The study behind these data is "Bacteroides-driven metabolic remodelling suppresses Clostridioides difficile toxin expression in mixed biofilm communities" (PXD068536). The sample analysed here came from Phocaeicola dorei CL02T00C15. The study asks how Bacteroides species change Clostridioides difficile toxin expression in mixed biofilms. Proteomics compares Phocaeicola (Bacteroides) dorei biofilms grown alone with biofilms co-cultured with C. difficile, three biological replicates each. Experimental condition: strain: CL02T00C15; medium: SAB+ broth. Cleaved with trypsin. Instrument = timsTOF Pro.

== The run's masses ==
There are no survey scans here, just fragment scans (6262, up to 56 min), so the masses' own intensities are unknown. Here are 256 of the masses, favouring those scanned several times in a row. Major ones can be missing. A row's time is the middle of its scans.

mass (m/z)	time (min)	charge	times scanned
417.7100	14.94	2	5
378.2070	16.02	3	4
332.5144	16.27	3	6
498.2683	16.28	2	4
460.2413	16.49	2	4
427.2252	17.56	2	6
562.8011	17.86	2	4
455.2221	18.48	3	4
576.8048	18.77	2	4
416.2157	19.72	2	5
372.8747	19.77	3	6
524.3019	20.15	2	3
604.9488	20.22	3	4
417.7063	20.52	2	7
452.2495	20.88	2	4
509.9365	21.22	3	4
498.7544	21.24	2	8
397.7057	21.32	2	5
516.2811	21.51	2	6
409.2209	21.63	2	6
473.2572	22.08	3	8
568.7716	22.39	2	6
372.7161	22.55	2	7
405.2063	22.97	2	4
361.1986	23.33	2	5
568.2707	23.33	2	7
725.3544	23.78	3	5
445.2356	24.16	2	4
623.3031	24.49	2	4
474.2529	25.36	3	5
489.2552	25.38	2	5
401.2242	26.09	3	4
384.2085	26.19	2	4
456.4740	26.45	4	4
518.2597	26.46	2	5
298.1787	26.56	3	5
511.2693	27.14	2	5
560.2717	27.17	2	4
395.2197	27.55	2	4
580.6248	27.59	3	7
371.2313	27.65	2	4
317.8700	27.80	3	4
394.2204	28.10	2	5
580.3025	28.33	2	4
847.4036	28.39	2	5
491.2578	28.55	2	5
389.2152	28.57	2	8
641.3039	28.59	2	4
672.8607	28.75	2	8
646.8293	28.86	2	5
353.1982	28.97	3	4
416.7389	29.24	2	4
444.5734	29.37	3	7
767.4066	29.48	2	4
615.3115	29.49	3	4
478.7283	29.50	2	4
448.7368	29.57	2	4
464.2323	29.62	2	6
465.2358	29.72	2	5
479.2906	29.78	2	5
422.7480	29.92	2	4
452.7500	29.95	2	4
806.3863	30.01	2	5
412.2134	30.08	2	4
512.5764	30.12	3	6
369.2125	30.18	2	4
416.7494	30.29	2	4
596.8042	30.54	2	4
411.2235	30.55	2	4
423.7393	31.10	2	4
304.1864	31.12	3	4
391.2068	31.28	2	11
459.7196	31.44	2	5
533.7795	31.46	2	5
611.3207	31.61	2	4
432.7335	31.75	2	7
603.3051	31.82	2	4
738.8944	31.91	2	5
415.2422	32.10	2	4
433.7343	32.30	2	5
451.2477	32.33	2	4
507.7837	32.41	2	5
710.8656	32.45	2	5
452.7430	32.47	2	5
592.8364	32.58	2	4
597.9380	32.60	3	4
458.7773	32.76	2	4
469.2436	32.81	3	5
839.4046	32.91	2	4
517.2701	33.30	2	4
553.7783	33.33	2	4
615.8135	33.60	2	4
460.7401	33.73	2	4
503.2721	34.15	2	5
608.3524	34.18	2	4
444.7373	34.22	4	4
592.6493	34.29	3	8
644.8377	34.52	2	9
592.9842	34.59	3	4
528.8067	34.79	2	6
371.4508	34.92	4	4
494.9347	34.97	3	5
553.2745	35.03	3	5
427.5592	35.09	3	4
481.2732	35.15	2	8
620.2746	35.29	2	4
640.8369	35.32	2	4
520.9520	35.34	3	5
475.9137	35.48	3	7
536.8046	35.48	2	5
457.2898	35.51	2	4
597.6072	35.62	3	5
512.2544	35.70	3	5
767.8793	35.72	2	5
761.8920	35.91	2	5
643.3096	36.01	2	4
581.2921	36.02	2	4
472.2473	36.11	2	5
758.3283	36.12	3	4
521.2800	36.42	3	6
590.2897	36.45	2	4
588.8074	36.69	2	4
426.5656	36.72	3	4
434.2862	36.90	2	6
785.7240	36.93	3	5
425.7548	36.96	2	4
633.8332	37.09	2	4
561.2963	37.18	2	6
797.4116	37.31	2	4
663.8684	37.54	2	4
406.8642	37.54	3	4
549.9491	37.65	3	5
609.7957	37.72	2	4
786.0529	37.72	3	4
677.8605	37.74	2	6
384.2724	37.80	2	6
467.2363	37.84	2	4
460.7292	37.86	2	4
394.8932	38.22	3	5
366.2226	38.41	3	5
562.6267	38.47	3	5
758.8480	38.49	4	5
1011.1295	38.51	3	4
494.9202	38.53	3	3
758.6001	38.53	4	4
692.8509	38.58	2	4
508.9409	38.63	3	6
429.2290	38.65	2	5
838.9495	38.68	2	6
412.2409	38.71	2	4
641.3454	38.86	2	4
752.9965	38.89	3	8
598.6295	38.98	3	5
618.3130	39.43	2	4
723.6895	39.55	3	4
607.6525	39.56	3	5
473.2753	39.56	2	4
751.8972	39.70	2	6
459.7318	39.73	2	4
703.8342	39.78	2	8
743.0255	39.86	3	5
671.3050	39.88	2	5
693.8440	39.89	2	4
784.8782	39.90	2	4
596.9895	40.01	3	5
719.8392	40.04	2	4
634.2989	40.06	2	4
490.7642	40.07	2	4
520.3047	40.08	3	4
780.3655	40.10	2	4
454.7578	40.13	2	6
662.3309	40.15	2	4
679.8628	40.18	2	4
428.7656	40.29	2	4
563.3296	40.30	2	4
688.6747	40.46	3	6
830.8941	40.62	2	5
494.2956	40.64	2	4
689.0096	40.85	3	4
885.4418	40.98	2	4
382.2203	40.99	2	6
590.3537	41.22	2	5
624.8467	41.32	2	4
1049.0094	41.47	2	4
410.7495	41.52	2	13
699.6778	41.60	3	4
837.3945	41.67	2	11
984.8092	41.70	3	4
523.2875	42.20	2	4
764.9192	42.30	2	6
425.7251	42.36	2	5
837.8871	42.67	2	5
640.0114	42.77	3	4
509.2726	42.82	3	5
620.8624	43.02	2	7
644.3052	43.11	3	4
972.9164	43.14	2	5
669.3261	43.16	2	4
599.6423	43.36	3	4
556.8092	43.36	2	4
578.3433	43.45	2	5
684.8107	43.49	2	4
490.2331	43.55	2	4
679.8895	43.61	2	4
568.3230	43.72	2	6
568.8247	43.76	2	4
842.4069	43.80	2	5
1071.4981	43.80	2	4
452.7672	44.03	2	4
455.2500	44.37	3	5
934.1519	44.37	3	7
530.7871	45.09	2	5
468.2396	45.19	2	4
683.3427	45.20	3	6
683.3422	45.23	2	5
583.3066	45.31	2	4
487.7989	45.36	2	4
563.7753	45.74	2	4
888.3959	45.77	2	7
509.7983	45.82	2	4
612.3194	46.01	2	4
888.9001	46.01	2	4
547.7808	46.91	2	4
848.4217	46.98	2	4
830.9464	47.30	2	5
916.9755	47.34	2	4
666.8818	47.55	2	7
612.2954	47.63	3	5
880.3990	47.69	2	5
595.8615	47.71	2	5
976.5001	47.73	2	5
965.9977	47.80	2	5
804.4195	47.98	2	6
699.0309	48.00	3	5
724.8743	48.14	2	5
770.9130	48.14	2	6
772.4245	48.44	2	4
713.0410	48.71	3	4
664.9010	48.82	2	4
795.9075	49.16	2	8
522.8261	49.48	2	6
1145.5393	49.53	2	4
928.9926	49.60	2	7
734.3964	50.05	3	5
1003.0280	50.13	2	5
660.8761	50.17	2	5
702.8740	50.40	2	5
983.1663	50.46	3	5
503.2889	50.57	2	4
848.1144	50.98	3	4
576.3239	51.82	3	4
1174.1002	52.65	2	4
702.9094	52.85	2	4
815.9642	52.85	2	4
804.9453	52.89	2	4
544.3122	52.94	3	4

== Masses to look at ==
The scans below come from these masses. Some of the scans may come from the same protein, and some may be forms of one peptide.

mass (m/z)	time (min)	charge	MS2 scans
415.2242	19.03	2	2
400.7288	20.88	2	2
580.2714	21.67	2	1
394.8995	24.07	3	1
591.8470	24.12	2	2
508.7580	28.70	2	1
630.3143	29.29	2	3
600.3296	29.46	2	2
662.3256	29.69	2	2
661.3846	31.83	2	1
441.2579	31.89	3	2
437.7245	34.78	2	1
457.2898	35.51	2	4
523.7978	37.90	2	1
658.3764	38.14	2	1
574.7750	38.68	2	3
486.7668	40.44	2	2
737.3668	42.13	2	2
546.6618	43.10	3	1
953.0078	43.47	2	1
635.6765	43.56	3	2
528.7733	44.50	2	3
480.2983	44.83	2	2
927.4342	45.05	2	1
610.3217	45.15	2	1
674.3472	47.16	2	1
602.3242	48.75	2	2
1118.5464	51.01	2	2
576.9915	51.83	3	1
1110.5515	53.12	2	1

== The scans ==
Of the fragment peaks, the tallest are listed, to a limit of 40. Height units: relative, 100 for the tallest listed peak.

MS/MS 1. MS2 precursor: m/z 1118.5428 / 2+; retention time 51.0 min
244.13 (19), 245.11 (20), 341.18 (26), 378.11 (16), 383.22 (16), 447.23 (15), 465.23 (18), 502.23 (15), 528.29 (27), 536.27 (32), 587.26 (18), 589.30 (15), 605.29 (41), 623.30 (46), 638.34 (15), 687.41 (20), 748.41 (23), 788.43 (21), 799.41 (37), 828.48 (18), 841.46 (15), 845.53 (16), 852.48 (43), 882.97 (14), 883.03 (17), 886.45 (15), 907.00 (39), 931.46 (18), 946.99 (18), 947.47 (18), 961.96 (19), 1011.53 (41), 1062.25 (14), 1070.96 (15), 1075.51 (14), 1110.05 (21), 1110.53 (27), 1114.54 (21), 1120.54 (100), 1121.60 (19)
Annotated peaks:
799.41 y7
1075.51 y9
886.45 y16 2+
465.23 b4
536.27 b5
623.30 b6
447.23 b4-H2O
605.29 b6-H2O
1110.05 prec-NH3 2+
Peptide call: YSITASPDNVLEFSYVGM[Oxidation]VK, probability 90%

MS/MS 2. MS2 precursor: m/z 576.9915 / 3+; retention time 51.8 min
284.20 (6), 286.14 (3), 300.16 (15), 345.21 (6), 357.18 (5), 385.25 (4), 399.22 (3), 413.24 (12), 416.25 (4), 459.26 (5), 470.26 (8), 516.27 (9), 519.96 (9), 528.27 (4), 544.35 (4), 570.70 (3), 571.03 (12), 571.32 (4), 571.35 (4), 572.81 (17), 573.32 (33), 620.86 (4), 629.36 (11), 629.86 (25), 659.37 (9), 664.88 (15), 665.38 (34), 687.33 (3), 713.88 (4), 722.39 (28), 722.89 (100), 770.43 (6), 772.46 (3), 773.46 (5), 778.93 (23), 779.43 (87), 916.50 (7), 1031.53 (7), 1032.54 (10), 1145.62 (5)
Annotated peaks: nothing assigned
Peptide call: not identified
Several fragments fit a peptide of similar m/z: GIIDAILDGSIDKAPTK, 3+, precursor 576.32. Ions: b3 284.20, y3 345.21, b4 399.22, y4 416.25, b5 470.26, y5 544.35, y6 659.37, y7 772.46

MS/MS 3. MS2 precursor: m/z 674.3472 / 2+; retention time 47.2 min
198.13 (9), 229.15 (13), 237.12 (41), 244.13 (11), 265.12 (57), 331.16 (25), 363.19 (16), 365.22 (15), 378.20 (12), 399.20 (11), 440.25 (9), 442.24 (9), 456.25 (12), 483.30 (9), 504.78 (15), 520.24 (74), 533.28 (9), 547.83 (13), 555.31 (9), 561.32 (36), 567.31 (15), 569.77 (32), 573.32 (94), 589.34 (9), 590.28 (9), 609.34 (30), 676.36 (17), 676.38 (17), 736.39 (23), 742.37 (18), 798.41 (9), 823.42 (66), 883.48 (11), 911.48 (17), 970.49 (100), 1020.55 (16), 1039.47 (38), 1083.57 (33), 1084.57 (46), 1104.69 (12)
Annotated peaks:
363.19 y3
573.32 y5
736.39 y6
823.42 y7
970.49 y8
1083.57 y9
265.12 b2
378.20 b3
244.13 y2-H2O
555.31 y5-H2O
533.28 y9-H2O 2+
237.12 a2
Peptide call: TYIFSYPLTDK, probability 99%

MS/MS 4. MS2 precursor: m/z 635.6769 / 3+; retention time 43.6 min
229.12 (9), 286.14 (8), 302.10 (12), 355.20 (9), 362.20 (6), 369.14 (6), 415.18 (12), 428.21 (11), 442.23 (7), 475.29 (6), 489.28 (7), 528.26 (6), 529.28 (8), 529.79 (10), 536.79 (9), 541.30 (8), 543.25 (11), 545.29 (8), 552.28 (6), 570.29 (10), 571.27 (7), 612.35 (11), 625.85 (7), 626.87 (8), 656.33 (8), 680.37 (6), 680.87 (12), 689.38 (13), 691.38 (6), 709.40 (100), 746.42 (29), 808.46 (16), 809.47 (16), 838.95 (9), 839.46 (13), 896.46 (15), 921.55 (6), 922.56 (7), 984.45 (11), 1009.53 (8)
Annotated peaks:
362.20 y4
475.29 y5
612.35 y6
709.40 y7
355.20 y7 2+
808.46 y8
921.55 y9
689.38 y14 2+
838.95 y17 2+
896.46 y18 2+
229.12 b2
286.14 b3
415.18 b4
528.26 b5
656.33 b6
984.45 b10
691.38 y7-H2O
680.37 y14-H2O 2+
680.87 y14-NH3 2+
302.10 internal DGE
428.21 internal GELQ
809.47 y8 isotope
839.46 y17 2+ isotope
Peptide call: IDGELQADAALVPHIGASK, probability 99%

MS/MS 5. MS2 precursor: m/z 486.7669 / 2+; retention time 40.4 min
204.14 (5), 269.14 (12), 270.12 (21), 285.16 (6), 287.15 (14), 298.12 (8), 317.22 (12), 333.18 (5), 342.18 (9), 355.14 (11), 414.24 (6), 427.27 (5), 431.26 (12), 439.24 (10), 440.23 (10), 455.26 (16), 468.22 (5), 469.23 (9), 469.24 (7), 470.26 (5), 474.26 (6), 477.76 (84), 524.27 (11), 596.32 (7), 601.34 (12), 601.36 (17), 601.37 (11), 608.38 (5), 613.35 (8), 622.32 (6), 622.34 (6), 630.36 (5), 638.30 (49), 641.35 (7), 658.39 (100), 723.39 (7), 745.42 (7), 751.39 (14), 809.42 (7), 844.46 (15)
Annotated peaks:
204.14 y2
317.22 y3
431.26 y4
601.37 y6
658.39 y7
844.46 y8
414.24 y4-NH3
298.12 b2-NH3
355.14 b3-NH3
468.22 b4-NH3
524.27 b5-H2O
638.30 b6-H2O
751.39 b7-H2O
287.15 a2
477.76 prec-H2O 2+
285.16 internal LGN
342.18 internal GLGN
Peptide call: QWGLGNIGK, probability 99%

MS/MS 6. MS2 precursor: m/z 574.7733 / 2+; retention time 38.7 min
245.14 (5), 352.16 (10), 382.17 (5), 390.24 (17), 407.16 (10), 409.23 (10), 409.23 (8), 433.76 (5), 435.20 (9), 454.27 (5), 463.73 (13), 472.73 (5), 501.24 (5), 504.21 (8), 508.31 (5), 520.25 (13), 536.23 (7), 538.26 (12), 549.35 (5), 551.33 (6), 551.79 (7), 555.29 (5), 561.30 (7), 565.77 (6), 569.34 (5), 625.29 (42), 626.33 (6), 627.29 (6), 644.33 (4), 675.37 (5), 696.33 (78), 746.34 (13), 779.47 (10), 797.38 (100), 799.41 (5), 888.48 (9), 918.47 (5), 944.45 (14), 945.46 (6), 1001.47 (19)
Annotated peaks:
538.26 y4
625.29 y5
696.33 y6
797.38 y7
944.45 y8
472.73 y8 2+
1001.47 y9
501.24 y9 2+
352.16 b3
463.73 y8-H2O 2+
435.20 b4-H2O
565.77 prec-H2O 2+
Peptide call: FGFTASEYAR, probability 99%

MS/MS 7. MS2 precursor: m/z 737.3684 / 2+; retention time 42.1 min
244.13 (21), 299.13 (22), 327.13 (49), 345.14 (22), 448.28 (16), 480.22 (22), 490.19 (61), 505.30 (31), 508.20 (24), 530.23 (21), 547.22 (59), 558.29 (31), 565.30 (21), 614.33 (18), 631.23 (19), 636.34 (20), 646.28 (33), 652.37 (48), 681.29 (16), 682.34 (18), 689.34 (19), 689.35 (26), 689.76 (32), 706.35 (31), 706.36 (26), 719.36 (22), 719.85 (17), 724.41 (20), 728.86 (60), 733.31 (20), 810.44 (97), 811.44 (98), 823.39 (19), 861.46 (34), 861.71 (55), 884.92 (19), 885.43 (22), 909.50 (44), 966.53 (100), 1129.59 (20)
Annotated peaks:
448.28 y4
505.30 y5
652.37 y6
810.44 y8
909.50 y9
966.53 y10
1129.59 y11
565.30 y11 2+
345.14 b4
508.20 b5
327.13 b4-H2O
490.19 b5-H2O
547.22 b6-H2O
646.28 b7-H2O
733.31 b8-H2O
244.13 internal GVS
811.44 y8 isotope
Peptide call: EGGTYGVSAFGSLTK, probability 99%

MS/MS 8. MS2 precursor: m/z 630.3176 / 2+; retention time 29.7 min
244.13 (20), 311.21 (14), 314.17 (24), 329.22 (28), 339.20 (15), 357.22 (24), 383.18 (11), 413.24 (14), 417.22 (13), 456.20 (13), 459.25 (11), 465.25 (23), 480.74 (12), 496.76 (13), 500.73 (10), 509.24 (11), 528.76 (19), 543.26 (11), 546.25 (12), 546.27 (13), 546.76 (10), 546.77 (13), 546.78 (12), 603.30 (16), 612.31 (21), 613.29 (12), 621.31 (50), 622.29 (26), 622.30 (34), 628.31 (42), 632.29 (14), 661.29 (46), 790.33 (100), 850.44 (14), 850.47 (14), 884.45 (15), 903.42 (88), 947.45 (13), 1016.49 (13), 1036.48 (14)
Annotated peaks:
417.22 y3
661.29 y5
790.33 y6
903.42 y7
1016.49 y8
244.13 b3
357.22 b4
543.26 y9-H2O 2+
339.20 b4-H2O
329.22 a4
621.31 prec-H2O 2+
Peptide call: VGSILEEDNQR, probability 99%

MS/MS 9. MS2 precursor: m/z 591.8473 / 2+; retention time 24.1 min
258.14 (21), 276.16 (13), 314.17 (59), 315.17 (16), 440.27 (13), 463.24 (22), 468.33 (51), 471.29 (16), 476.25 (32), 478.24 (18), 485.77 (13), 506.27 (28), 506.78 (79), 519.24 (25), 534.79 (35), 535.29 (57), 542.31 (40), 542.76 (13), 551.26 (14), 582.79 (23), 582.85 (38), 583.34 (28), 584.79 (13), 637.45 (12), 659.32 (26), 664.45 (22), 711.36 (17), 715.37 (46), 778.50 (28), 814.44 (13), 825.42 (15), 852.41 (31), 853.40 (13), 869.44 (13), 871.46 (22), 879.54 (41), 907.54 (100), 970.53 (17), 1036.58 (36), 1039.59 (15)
Annotated peaks:
276.16 y2
519.24 y5
715.37 y7
871.46 y8
970.53 y9
485.77 y9 2+
542.31 y10 2+
468.33 b4
664.45 b6
778.50 b8
907.54 b9
1036.58 b10
258.14 y2-H2O
582.85 prec-H2O 2+
583.34 prec-NH3 2+
Peptide call: VLVRPVGGEEK, probability 99%

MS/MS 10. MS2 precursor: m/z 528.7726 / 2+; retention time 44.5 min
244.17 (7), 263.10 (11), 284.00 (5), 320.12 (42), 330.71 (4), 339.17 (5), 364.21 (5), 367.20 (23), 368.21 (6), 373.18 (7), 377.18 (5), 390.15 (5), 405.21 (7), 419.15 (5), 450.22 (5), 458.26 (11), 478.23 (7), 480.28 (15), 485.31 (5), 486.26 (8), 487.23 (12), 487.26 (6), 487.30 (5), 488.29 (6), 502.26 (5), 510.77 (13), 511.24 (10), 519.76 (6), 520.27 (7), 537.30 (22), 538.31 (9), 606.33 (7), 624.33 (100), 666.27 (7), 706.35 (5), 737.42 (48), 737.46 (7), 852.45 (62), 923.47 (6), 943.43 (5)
Annotated peaks:
367.20 y3
480.28 y4
537.30 y5
624.33 y6
737.42 y7
852.45 y8
320.12 b3
606.33 y6-H2O
519.76 prec-H2O 2+
520.27 prec-NH3 2+
263.10 internal FD
Peptide call: GFDISGLYGK, probability 99%

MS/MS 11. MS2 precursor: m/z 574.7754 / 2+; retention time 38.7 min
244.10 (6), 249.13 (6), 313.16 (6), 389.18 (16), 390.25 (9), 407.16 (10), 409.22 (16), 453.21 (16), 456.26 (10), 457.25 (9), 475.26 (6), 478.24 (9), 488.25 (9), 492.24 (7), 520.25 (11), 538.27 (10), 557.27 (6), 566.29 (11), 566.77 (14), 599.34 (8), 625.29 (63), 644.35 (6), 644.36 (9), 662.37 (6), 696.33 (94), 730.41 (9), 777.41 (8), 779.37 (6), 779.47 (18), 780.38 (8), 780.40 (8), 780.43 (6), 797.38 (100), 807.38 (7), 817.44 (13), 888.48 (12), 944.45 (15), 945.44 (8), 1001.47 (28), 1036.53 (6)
Same precursor as scan 6 and at about the same time. The peaks in common include scan 6's y5, y6, y7, y8 and y9.
Annotated peaks:
409.22 y3
625.29 y5
696.33 y6
797.38 y7
944.45 y8
1001.47 y9
453.21 b4
520.25 y4-H2O
779.37 y7-H2O
Peptide call: FGFTASEYAR, probability 99%

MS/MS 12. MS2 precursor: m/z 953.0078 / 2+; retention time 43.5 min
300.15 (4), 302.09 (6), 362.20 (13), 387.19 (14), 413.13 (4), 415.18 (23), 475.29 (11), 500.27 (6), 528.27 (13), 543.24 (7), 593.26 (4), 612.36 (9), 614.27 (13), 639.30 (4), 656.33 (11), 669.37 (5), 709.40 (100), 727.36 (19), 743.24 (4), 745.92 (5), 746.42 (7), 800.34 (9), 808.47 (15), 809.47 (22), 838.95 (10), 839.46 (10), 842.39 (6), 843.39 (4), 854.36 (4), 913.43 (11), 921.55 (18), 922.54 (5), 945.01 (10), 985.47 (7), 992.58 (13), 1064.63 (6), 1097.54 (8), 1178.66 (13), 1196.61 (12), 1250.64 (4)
The same neutral mass as scan 4, at another charge and at about the same time. Recurring here: that scan's b5, b6, y4, y5, y7, y8, y9 and y17 2+.
Annotated peaks:
362.20 y4
475.29 y5
709.40 y7
808.47 y8
921.55 y9
992.58 y10
1178.66 y12
745.92 y15 2+
838.95 y17 2+
415.18 b4
528.27 b5
656.33 b6
727.36 b7
842.39 b8
913.43 b9
1097.54 b11
1196.61 b12
639.30 b6-NH3
387.19 a4
500.27 a5
300.15 internal GEL
746.42 y15 2+ isotope
Peptide call: IDGELQADAALVPHIGASK, probability 99%

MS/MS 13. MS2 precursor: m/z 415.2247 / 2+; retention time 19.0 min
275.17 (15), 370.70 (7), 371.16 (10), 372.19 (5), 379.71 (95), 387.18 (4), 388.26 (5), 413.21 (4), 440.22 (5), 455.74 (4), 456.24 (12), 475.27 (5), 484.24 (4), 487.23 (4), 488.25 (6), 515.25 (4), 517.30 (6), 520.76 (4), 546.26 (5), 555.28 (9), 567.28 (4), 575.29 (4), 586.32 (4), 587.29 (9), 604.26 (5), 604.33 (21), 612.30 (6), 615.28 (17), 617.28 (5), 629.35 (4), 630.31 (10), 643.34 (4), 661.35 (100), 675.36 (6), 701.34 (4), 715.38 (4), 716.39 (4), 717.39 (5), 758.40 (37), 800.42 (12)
Annotated peaks:
275.17 y3
388.26 y4
517.30 y5
604.33 y6
661.35 y7
758.40 y8
379.71 y8 2+
555.28 b6
586.32 y6-H2O
643.34 y7-H2O
370.70 y8-H2O 2+
371.16 internal PGSE
Peptide call: APGSEIAGK, probability 99%

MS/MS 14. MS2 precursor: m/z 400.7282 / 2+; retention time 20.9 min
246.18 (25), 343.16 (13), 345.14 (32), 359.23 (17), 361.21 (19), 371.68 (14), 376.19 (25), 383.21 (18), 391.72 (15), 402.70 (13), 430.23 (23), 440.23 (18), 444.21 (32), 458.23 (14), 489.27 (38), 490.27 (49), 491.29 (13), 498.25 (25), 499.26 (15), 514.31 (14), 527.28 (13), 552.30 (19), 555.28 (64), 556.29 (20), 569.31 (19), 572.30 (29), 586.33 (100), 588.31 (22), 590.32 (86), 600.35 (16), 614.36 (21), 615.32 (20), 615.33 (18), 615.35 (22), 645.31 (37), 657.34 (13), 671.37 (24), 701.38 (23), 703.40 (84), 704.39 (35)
Annotated peaks:
246.18 y2
361.21 y3
489.27 y4
590.32 y5
703.40 y6
555.28 b5
572.30 y5-H2O
527.28 a5
391.72 prec-H2O 2+
343.16 internal QDV
345.14 internal TQD
Peptide call: PLTQDVK, probability 85%

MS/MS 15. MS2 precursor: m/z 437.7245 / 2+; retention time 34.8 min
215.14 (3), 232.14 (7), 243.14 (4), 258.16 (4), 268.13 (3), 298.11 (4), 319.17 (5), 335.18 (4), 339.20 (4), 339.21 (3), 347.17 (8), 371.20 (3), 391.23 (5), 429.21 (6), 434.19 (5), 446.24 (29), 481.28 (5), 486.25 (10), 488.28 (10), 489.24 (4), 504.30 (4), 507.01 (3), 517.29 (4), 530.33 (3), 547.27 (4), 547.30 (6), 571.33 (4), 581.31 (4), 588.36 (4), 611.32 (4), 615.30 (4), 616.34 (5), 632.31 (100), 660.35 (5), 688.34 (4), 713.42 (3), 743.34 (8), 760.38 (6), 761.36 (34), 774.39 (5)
Annotated peaks:
232.14 y2
347.17 y3
446.24 y4
632.31 y5
761.36 y6
243.14 b2
429.21 b3
743.34 y6-H2O
215.14 a2
Peptide call: LEWVDGR, probability 99%

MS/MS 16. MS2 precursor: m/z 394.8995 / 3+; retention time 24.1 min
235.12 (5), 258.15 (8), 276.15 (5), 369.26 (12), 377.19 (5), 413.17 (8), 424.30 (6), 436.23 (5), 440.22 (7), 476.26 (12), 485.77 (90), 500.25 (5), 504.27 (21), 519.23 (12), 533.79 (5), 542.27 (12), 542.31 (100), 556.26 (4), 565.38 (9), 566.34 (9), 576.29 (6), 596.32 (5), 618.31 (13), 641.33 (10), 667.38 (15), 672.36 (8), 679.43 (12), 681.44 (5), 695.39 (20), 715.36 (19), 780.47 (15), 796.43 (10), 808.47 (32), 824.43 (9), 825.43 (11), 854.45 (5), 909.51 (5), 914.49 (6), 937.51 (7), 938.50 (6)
Same neutral mass as scan 9, in a different charge state and at about the same time. Recurring here: that scan's y2, y5, y7, y9 2+ and y10 2+.
Annotated peaks:
276.15 y2
519.23 y5
618.31 y6
715.36 y7
436.23 y8 2+
485.77 y9 2+
542.31 y10 2+
565.38 b5
258.15 y2-H2O
854.45 y8-NH3
533.79 y10-NH3 2+
369.26 internal LVR
Peptide call: VLVRPVGGEEK, probability 99%

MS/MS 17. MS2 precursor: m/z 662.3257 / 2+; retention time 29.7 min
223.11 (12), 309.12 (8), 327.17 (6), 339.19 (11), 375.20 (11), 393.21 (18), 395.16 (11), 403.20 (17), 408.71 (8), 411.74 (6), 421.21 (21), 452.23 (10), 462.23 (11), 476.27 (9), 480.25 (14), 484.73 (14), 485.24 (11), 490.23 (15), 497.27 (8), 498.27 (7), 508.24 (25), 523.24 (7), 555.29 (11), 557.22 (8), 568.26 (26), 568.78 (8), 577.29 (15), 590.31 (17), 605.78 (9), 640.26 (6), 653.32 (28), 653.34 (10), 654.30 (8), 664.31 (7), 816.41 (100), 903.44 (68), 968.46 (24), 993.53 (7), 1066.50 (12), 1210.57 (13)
Annotated peaks:
476.27 y4
590.31 y5
816.41 y7
408.71 y7 2+
903.44 y8
452.23 y8 2+
1066.50 y9
1210.57 y11
605.78 y11 2+
421.21 b4
508.24 b5
568.26 y10-H2O 2+
403.20 b4-H2O
490.23 b5-H2O
393.21 a4
653.32 prec-H2O 2+
395.16 internal GSYS
Peptide call: LGSYSPENSELK, probability 99%

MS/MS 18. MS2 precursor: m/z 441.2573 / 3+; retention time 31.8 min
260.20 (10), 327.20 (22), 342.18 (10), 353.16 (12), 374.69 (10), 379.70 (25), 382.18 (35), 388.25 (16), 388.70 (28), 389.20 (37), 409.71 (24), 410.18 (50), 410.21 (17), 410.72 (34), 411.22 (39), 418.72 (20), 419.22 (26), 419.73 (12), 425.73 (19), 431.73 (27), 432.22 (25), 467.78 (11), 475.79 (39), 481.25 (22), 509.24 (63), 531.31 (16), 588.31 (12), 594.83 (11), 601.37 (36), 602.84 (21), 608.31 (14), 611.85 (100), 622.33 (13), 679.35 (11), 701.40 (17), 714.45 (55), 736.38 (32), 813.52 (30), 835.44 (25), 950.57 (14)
Annotated peaks:
260.20 y2
388.25 y3
601.37 y5
714.45 y6
813.52 y7
950.57 y8
475.79 y8 2+
611.85 y11 2+
509.24 b5
608.31 b6
835.44 b8
531.31 y9-NH3 2+
602.84 y11-H2O 2+
409.71 b8-NH3 2+
481.25 a5
327.20 internal VIN
342.18 internal NVQ
353.16 internal SQH
410.18 internal GSQH
Peptide call: VGSQHVINVQLK, probability 99%

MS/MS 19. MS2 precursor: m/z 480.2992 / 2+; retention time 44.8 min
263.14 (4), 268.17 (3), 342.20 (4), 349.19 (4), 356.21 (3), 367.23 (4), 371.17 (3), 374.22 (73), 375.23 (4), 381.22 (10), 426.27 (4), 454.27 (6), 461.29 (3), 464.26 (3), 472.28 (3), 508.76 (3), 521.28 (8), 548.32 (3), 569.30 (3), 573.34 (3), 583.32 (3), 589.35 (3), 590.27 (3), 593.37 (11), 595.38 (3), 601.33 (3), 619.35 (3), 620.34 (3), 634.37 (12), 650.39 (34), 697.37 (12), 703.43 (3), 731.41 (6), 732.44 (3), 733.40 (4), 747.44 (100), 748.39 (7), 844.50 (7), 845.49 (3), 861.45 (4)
Annotated peaks:
381.22 y3
593.37 y5
650.39 y6
747.44 y7
374.22 y7 2+
367.23 b4
268.17 internal PGL
601.33 internal PGLVSF
Peptide call: LVPGLVSFK, probability 99%

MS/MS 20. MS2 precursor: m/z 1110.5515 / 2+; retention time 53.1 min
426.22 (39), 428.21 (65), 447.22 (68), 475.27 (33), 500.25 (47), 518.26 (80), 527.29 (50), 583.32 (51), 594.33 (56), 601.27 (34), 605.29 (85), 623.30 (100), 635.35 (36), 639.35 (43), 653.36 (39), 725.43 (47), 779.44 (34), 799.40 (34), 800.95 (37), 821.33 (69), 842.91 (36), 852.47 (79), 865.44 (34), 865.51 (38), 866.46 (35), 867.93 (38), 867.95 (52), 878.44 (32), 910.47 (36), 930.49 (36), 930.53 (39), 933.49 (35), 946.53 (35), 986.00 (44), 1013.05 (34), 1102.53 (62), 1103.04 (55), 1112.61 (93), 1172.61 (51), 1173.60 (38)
Annotated peaks:
930.49 y8
1172.61 y10
799.40 y14 2+
842.91 y15 2+
878.44 y16 2+
623.30 b6
447.22 b4-H2O
518.26 b5-H2O
605.29 b6-H2O
Peptide call: YSITASPDNVLEFSYVGMVK, probability 90%

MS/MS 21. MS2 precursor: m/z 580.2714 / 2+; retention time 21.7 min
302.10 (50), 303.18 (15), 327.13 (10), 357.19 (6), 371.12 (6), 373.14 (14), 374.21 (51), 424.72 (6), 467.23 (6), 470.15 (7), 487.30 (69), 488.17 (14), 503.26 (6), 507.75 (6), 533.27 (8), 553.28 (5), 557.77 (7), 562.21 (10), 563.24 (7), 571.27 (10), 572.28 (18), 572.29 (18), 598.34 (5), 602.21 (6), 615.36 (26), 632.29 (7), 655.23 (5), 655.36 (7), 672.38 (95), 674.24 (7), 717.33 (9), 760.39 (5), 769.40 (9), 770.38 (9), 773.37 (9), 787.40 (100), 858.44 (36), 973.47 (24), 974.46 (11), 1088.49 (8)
Annotated peaks:
303.18 y3
374.21 y4
487.30 y5
615.36 y6
672.38 y7
787.40 y8
858.44 y9
973.47 y10
1088.49 y11
302.10 b3
373.14 b4
488.17 b5
357.19 y4-NH3
598.34 y6-NH3
655.36 y7-NH3
769.40 y8-H2O
770.38 y8-NH3
470.15 b5-H2O
655.23 b7-H2O
571.27 prec-H2O 2+
Peptide call: ADDADGQLAGAR, probability 99%

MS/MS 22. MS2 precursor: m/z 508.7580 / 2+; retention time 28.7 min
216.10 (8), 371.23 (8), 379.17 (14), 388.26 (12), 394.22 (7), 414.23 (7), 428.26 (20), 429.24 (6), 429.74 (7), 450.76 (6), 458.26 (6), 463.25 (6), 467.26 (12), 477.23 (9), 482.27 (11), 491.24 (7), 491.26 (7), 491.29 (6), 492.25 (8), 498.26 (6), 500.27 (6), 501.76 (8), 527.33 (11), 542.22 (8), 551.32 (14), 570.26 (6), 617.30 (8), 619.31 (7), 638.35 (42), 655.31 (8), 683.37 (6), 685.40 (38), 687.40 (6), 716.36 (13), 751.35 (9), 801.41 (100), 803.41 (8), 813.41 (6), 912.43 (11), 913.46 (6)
Annotated peaks:
388.26 y3
551.32 y4
638.35 y5
801.41 y6
216.10 b2
379.17 b3
371.23 y3-NH3
912.43 y7-NH3
492.25 internal SYQL
542.22 internal QYSY
Peptide call: SQYSYQLK, probability 99%

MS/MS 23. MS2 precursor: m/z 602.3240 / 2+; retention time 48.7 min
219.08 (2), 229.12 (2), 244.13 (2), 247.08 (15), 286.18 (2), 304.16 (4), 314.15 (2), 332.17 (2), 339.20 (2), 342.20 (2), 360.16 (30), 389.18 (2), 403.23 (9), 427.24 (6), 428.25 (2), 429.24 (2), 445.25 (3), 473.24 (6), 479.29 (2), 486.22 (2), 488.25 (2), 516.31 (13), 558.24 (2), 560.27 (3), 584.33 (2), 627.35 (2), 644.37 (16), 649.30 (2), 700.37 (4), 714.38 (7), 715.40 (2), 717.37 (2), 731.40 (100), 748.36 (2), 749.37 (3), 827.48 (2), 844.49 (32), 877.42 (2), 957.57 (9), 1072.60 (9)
Annotated peaks:
304.16 y2
403.23 y3
516.31 y4
644.37 y5
731.40 y6
844.49 y7
957.57 y8
479.29 y8 2+
1072.60 y9
247.08 b2
360.16 b3
473.24 b4
560.27 b5
627.35 y5-NH3
714.38 y6-NH3
219.08 a2
332.17 a3
445.25 a4
229.12 internal DL
342.20 internal DLI
428.25 internal SQIV
Peptide call: MDLISQIVER, probability 99%

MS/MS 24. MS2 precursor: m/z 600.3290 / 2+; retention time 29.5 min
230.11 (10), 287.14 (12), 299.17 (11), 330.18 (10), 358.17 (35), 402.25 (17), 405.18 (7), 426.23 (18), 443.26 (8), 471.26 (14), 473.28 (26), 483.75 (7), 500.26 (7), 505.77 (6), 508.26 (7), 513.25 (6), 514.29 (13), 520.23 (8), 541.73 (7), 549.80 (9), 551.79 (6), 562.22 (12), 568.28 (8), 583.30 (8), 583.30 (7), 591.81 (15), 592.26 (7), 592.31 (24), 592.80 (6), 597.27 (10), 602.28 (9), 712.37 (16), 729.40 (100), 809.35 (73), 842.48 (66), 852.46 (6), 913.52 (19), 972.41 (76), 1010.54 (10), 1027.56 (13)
Annotated peaks:
402.25 y4
473.28 y5
729.40 y7
842.48 y8
913.52 y9
1027.56 y10
514.29 y10 2+
549.80 y11 2+
287.14 b3
358.17 b4
471.26 b5
712.37 y7-NH3
1010.54 y10-NH3
505.77 y10-NH3 2+
330.18 a4
443.26 a5
591.81 prec-NH3 2+
299.17 internal NAL
Peptide call: TANALQQAGGIR, probability 99%

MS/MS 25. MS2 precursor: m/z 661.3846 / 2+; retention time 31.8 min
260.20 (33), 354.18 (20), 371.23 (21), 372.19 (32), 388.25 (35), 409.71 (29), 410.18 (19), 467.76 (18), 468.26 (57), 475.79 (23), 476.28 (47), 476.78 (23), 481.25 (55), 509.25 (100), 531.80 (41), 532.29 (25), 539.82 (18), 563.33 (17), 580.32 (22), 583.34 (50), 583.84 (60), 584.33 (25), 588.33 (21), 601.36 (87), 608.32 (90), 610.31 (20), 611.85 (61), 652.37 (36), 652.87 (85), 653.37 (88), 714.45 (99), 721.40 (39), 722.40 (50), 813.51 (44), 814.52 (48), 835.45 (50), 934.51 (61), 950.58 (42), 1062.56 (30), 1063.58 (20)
Same neutral mass as scan 18, at another charge and at about the same time. The peaks in common include that scan's y2, y3, y5, y6, y7, y8, y8 2+ and y11 2+.
Annotated peaks:
260.20 y2
388.25 y3
601.36 y5
714.45 y6
813.51 y7
950.58 y8
475.79 y8 2+
539.82 y9 2+
583.34 y10 2+
611.85 y11 2+
372.19 b4
509.25 b5
608.32 b6
721.40 b7
835.45 b8
934.51 b9
467.76 b9 2+
1062.56 b10
531.80 b10 2+
588.33 b11 2+
371.23 y3-NH3
584.33 y5-NH3
354.18 b4-H2O
409.71 b8-NH3 2+
481.25 a5
580.32 a6
652.37 prec-H2O 2+
652.87 prec-NH3 2+
410.18 internal GSQH
583.84 y10 2+ isotope
653.37 prec-NH3 2+ isotope
Peptide call: VGSQHVINVQLK, probability 99%

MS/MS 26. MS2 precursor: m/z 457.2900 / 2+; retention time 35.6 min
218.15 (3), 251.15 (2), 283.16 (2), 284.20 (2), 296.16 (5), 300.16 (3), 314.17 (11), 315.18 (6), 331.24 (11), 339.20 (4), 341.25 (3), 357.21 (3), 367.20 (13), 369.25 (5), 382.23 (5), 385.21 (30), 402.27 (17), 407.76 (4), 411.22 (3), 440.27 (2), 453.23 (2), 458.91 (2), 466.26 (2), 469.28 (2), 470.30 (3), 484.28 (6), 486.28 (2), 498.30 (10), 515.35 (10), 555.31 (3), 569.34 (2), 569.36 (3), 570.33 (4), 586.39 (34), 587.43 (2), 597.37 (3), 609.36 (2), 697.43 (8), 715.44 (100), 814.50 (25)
Annotated peaks:
218.15 y2
331.24 y3
402.27 y4
515.35 y5
586.39 y6
715.44 y7
814.50 y8
407.76 y8 2+
697.43 y7-H2O
296.16 internal EAL-H2O
300.16 internal VEA
314.17 internal EAL
369.25 internal ALAI
385.21 internal EALA
Peptide call: VVEALAIAK, probability 99%

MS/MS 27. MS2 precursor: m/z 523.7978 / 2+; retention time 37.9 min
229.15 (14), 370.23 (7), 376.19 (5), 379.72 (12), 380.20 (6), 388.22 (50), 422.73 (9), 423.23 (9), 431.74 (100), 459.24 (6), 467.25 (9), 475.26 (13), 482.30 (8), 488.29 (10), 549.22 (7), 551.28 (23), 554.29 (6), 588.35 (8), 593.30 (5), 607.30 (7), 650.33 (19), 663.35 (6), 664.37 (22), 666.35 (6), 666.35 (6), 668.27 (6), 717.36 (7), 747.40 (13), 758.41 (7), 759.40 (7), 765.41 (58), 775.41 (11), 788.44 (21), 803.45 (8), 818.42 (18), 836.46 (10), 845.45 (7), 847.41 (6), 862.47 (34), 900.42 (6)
Annotated peaks:
388.22 y4
551.28 y5
664.37 y6
765.41 y7
862.47 y8
431.74 y8 2+
488.29 y9 2+
747.40 y7-H2O
422.73 y8-H2O 2+
475.26 internal PTLY
423.23 y8-H2O 2+ isotope
Peptide call: ALPTLYPGSK, probability 99%

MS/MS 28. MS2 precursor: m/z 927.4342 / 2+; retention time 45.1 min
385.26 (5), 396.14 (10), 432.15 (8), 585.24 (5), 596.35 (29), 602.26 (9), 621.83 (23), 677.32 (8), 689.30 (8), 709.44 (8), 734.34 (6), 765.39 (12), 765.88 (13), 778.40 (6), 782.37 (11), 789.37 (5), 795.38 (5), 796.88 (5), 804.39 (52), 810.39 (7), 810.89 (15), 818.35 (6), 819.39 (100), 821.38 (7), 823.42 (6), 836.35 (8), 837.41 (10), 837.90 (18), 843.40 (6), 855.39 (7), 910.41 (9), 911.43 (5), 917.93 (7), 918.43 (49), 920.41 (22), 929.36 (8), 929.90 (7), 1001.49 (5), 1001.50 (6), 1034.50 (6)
Annotated peaks: nothing assigned
Peptide call: no peptide assigned

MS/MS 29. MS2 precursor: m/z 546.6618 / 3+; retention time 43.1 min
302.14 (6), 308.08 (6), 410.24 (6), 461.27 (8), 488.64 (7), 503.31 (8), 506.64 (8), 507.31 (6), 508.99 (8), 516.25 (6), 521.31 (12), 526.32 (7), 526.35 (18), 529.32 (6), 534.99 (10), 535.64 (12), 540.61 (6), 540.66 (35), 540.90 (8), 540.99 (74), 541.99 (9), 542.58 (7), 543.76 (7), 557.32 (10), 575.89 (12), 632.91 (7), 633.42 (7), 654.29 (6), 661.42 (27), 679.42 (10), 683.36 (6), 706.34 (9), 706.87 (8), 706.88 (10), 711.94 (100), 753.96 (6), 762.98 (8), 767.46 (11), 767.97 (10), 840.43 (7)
Annotated peaks:
526.35 y9 2+
575.89 y10 2+
632.91 y11 2+
661.42 y12 2+
711.94 y13 2+
753.96 y14-NH3 2+
540.66 prec-H2O 3+
540.99 prec-NH3 3+
410.24 internal PALQ
Peptide call: NTTGNVLRPALQIIK, probability 90%

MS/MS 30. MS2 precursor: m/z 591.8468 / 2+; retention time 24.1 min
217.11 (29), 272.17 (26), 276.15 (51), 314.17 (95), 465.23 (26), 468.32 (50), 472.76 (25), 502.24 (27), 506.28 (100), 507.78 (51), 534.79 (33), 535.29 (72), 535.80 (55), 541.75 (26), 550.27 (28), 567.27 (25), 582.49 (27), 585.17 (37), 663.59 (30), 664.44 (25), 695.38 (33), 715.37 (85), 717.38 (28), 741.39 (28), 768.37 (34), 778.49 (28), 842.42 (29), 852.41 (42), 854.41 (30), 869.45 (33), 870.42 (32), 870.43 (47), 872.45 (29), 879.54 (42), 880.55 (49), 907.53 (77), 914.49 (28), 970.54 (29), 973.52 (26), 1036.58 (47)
Same precursor as scan 9 and at about the same time. Shared peaks include that scan's b4, b6, b8, b9, b10, y2, y7 and y9.
Annotated peaks:
276.15 y2
715.37 y7
970.54 y9
468.32 b4
664.44 b6
778.49 b8
907.53 b9
1036.58 b10
879.54 a9
Peptide call: VLVRPVGGEEK, probability 99%

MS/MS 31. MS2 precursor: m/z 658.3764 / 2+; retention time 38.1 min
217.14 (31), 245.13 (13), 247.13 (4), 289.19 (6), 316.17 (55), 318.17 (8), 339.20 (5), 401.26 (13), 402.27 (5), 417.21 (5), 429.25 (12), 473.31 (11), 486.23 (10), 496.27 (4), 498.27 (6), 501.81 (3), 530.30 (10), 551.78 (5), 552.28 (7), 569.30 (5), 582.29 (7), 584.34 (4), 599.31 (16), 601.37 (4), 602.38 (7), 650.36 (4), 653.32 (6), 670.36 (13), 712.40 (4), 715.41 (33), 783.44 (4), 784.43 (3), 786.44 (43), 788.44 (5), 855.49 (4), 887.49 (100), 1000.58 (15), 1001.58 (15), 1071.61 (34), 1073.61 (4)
Annotated peaks:
289.19 y3
402.27 y4
473.31 y5
601.37 y6
715.41 y7
786.44 y8
887.49 y9
1000.58 y10
1071.61 y11
245.13 b2
316.17 b3
429.25 b4
530.30 b5
584.34 y6-NH3
217.14 a2
401.26 a4
1001.58 y10 isotope
Peptide call: MIAITANQAIAAK, probability 99%

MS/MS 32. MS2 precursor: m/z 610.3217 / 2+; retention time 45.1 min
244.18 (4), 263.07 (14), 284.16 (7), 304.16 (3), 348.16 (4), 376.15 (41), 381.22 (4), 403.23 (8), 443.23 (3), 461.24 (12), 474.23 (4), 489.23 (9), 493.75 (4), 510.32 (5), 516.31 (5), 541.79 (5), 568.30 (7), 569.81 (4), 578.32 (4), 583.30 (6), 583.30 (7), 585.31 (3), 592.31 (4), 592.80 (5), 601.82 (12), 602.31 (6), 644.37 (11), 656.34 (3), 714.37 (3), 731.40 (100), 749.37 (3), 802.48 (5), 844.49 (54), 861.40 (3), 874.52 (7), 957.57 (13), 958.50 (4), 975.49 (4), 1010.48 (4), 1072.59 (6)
Against scan 23, the neutral mass is about 16.00 Da heavier. Shared peaks include that scan's y2, y3, y4, y5, y6, y7, y8 and y9. Shifted by that mass: that scan's b2 to 263.07, b3 to 376.15, b4 to 489.23.
Annotated peaks:
304.16 y2
403.23 y3
516.31 y4
644.37 y5
731.40 y6
844.49 y7
957.57 y8
1072.59 y9
263.07 b2
376.15 b3
489.23 b4
714.37 y6-NH3
348.16 a3
461.24 a4
578.32 prec-CH4SO 2+
601.82 prec-NH3 2+
Peptide call: M[Oxidation]DLISQIVER, probability 99%

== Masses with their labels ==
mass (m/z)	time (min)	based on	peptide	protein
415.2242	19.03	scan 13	APGSEIAGK	pta
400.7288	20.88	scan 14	PLTQDVK	-
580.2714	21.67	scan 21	ADDADGQLAGAR	pta
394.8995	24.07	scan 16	VLVRPVGGEEK	NigD-like protein (A0A4Q5HYI8)
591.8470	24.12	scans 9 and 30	VLVRPVGGEEK	NigD-like protein (A0A4Q5HYI8)
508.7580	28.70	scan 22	SQYSYQLK	Uncharacterized protein (A0A076IKV4)
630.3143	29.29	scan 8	VGSILEEDNQR	Insulinase family protein (A0A4R4GF70)
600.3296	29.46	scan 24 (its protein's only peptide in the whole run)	TANALQQAGGIR	Uncharacterized protein (A0A5C6L5R5) (rests on one peptide)
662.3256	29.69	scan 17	LGSYSPENSELK	NigD-like protein (A0A4Q5HYI8)
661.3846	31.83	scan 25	VGSQHVINVQLK	TonB-dependent receptor (A0A6L3IW14)
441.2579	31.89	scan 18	VGSQHVINVQLK	TonB-dependent receptor (A0A6L3IW14)
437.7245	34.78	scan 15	LEWVDGR	Lipoprotein (A0AAE4LUC0)
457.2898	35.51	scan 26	VVEALAIAK	pta
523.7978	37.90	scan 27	ALPTLYPGSK	Insulinase family protein (A0A4R4GF70)
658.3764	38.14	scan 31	MIAITANQAIAAK	pta
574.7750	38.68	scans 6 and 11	FGFTASEYAR	Insulinase family protein (A0A4R4GF70)
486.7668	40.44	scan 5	QWGLGNIGK	pta
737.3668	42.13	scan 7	EGGTYGVSAFGSLTK	Insulinase family protein (A0A4R4GF70)
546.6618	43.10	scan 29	NTTGNVLRPALQIIK	pta
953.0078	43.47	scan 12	IDGELQADAALVPHIGASK	pta
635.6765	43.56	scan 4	IDGELQADAALVPHIGASK	pta
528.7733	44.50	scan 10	GFDISGLYGK	Lipoprotein (A0AAE4LUC0)
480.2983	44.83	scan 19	LVPGLVSFK	NigD-like protein (A0A4Q5HYI8)
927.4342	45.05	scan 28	unlabelled	-
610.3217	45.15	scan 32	M[Oxidation]DLISQIVER	pta
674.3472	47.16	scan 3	TYIFSYPLTDK	NigD-like protein (A0A4Q5HYI8)
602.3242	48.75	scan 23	MDLISQIVER	pta
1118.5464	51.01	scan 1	YSITASPDNVLEFSYVGM[Oxidation]VK	TonB-dependent receptor (A0A6L3IW14)
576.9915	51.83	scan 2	unlabelled	-
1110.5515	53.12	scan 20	YSITASPDNVLEFSYVGMVK	TonB-dependent receptor (A0A6L3IW14)

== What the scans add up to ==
- Scans 1, 18, 20 and 25: 2 peptides of TonB-dependent receptor (F2Z07_03435, A0A6L3IW14). These scans cover residues 72-91 and 96-107 of its 1012 residues.
- Scans 3, 9, 16, 17, 19 and 30: 4 peptides of NigD-like protein (F2Y51_05070, A0A4Q5HYI8). These scans cover residues 185-205 and 209-230 of its 244 residues.
- Scans 4, 5, 12, 13, 21, 23, 26, 29, 31 and 32: 8 peptides of Phosphate acetyltransferase (pta, A0AAP2H308). These scans cover residues 1-10, 58-66, 116-142, 225-233, 241-268 and 322-334 of its 337 residues.
- Scans 6, 7, 8, 11 and 27: 4 peptides of Insulinase family protein (E1I98_02355, A0A4R4GF70). These scans cover residues 67-77, 184-193, 381-390 and 807-821 of its 939 residues.
- Scans 10 and 15: 2 peptides of Lipoprotein (RVH45_13235, A0AAE4LUC0). These scans cover residues 30-39 and 132-138 of its 145 residues.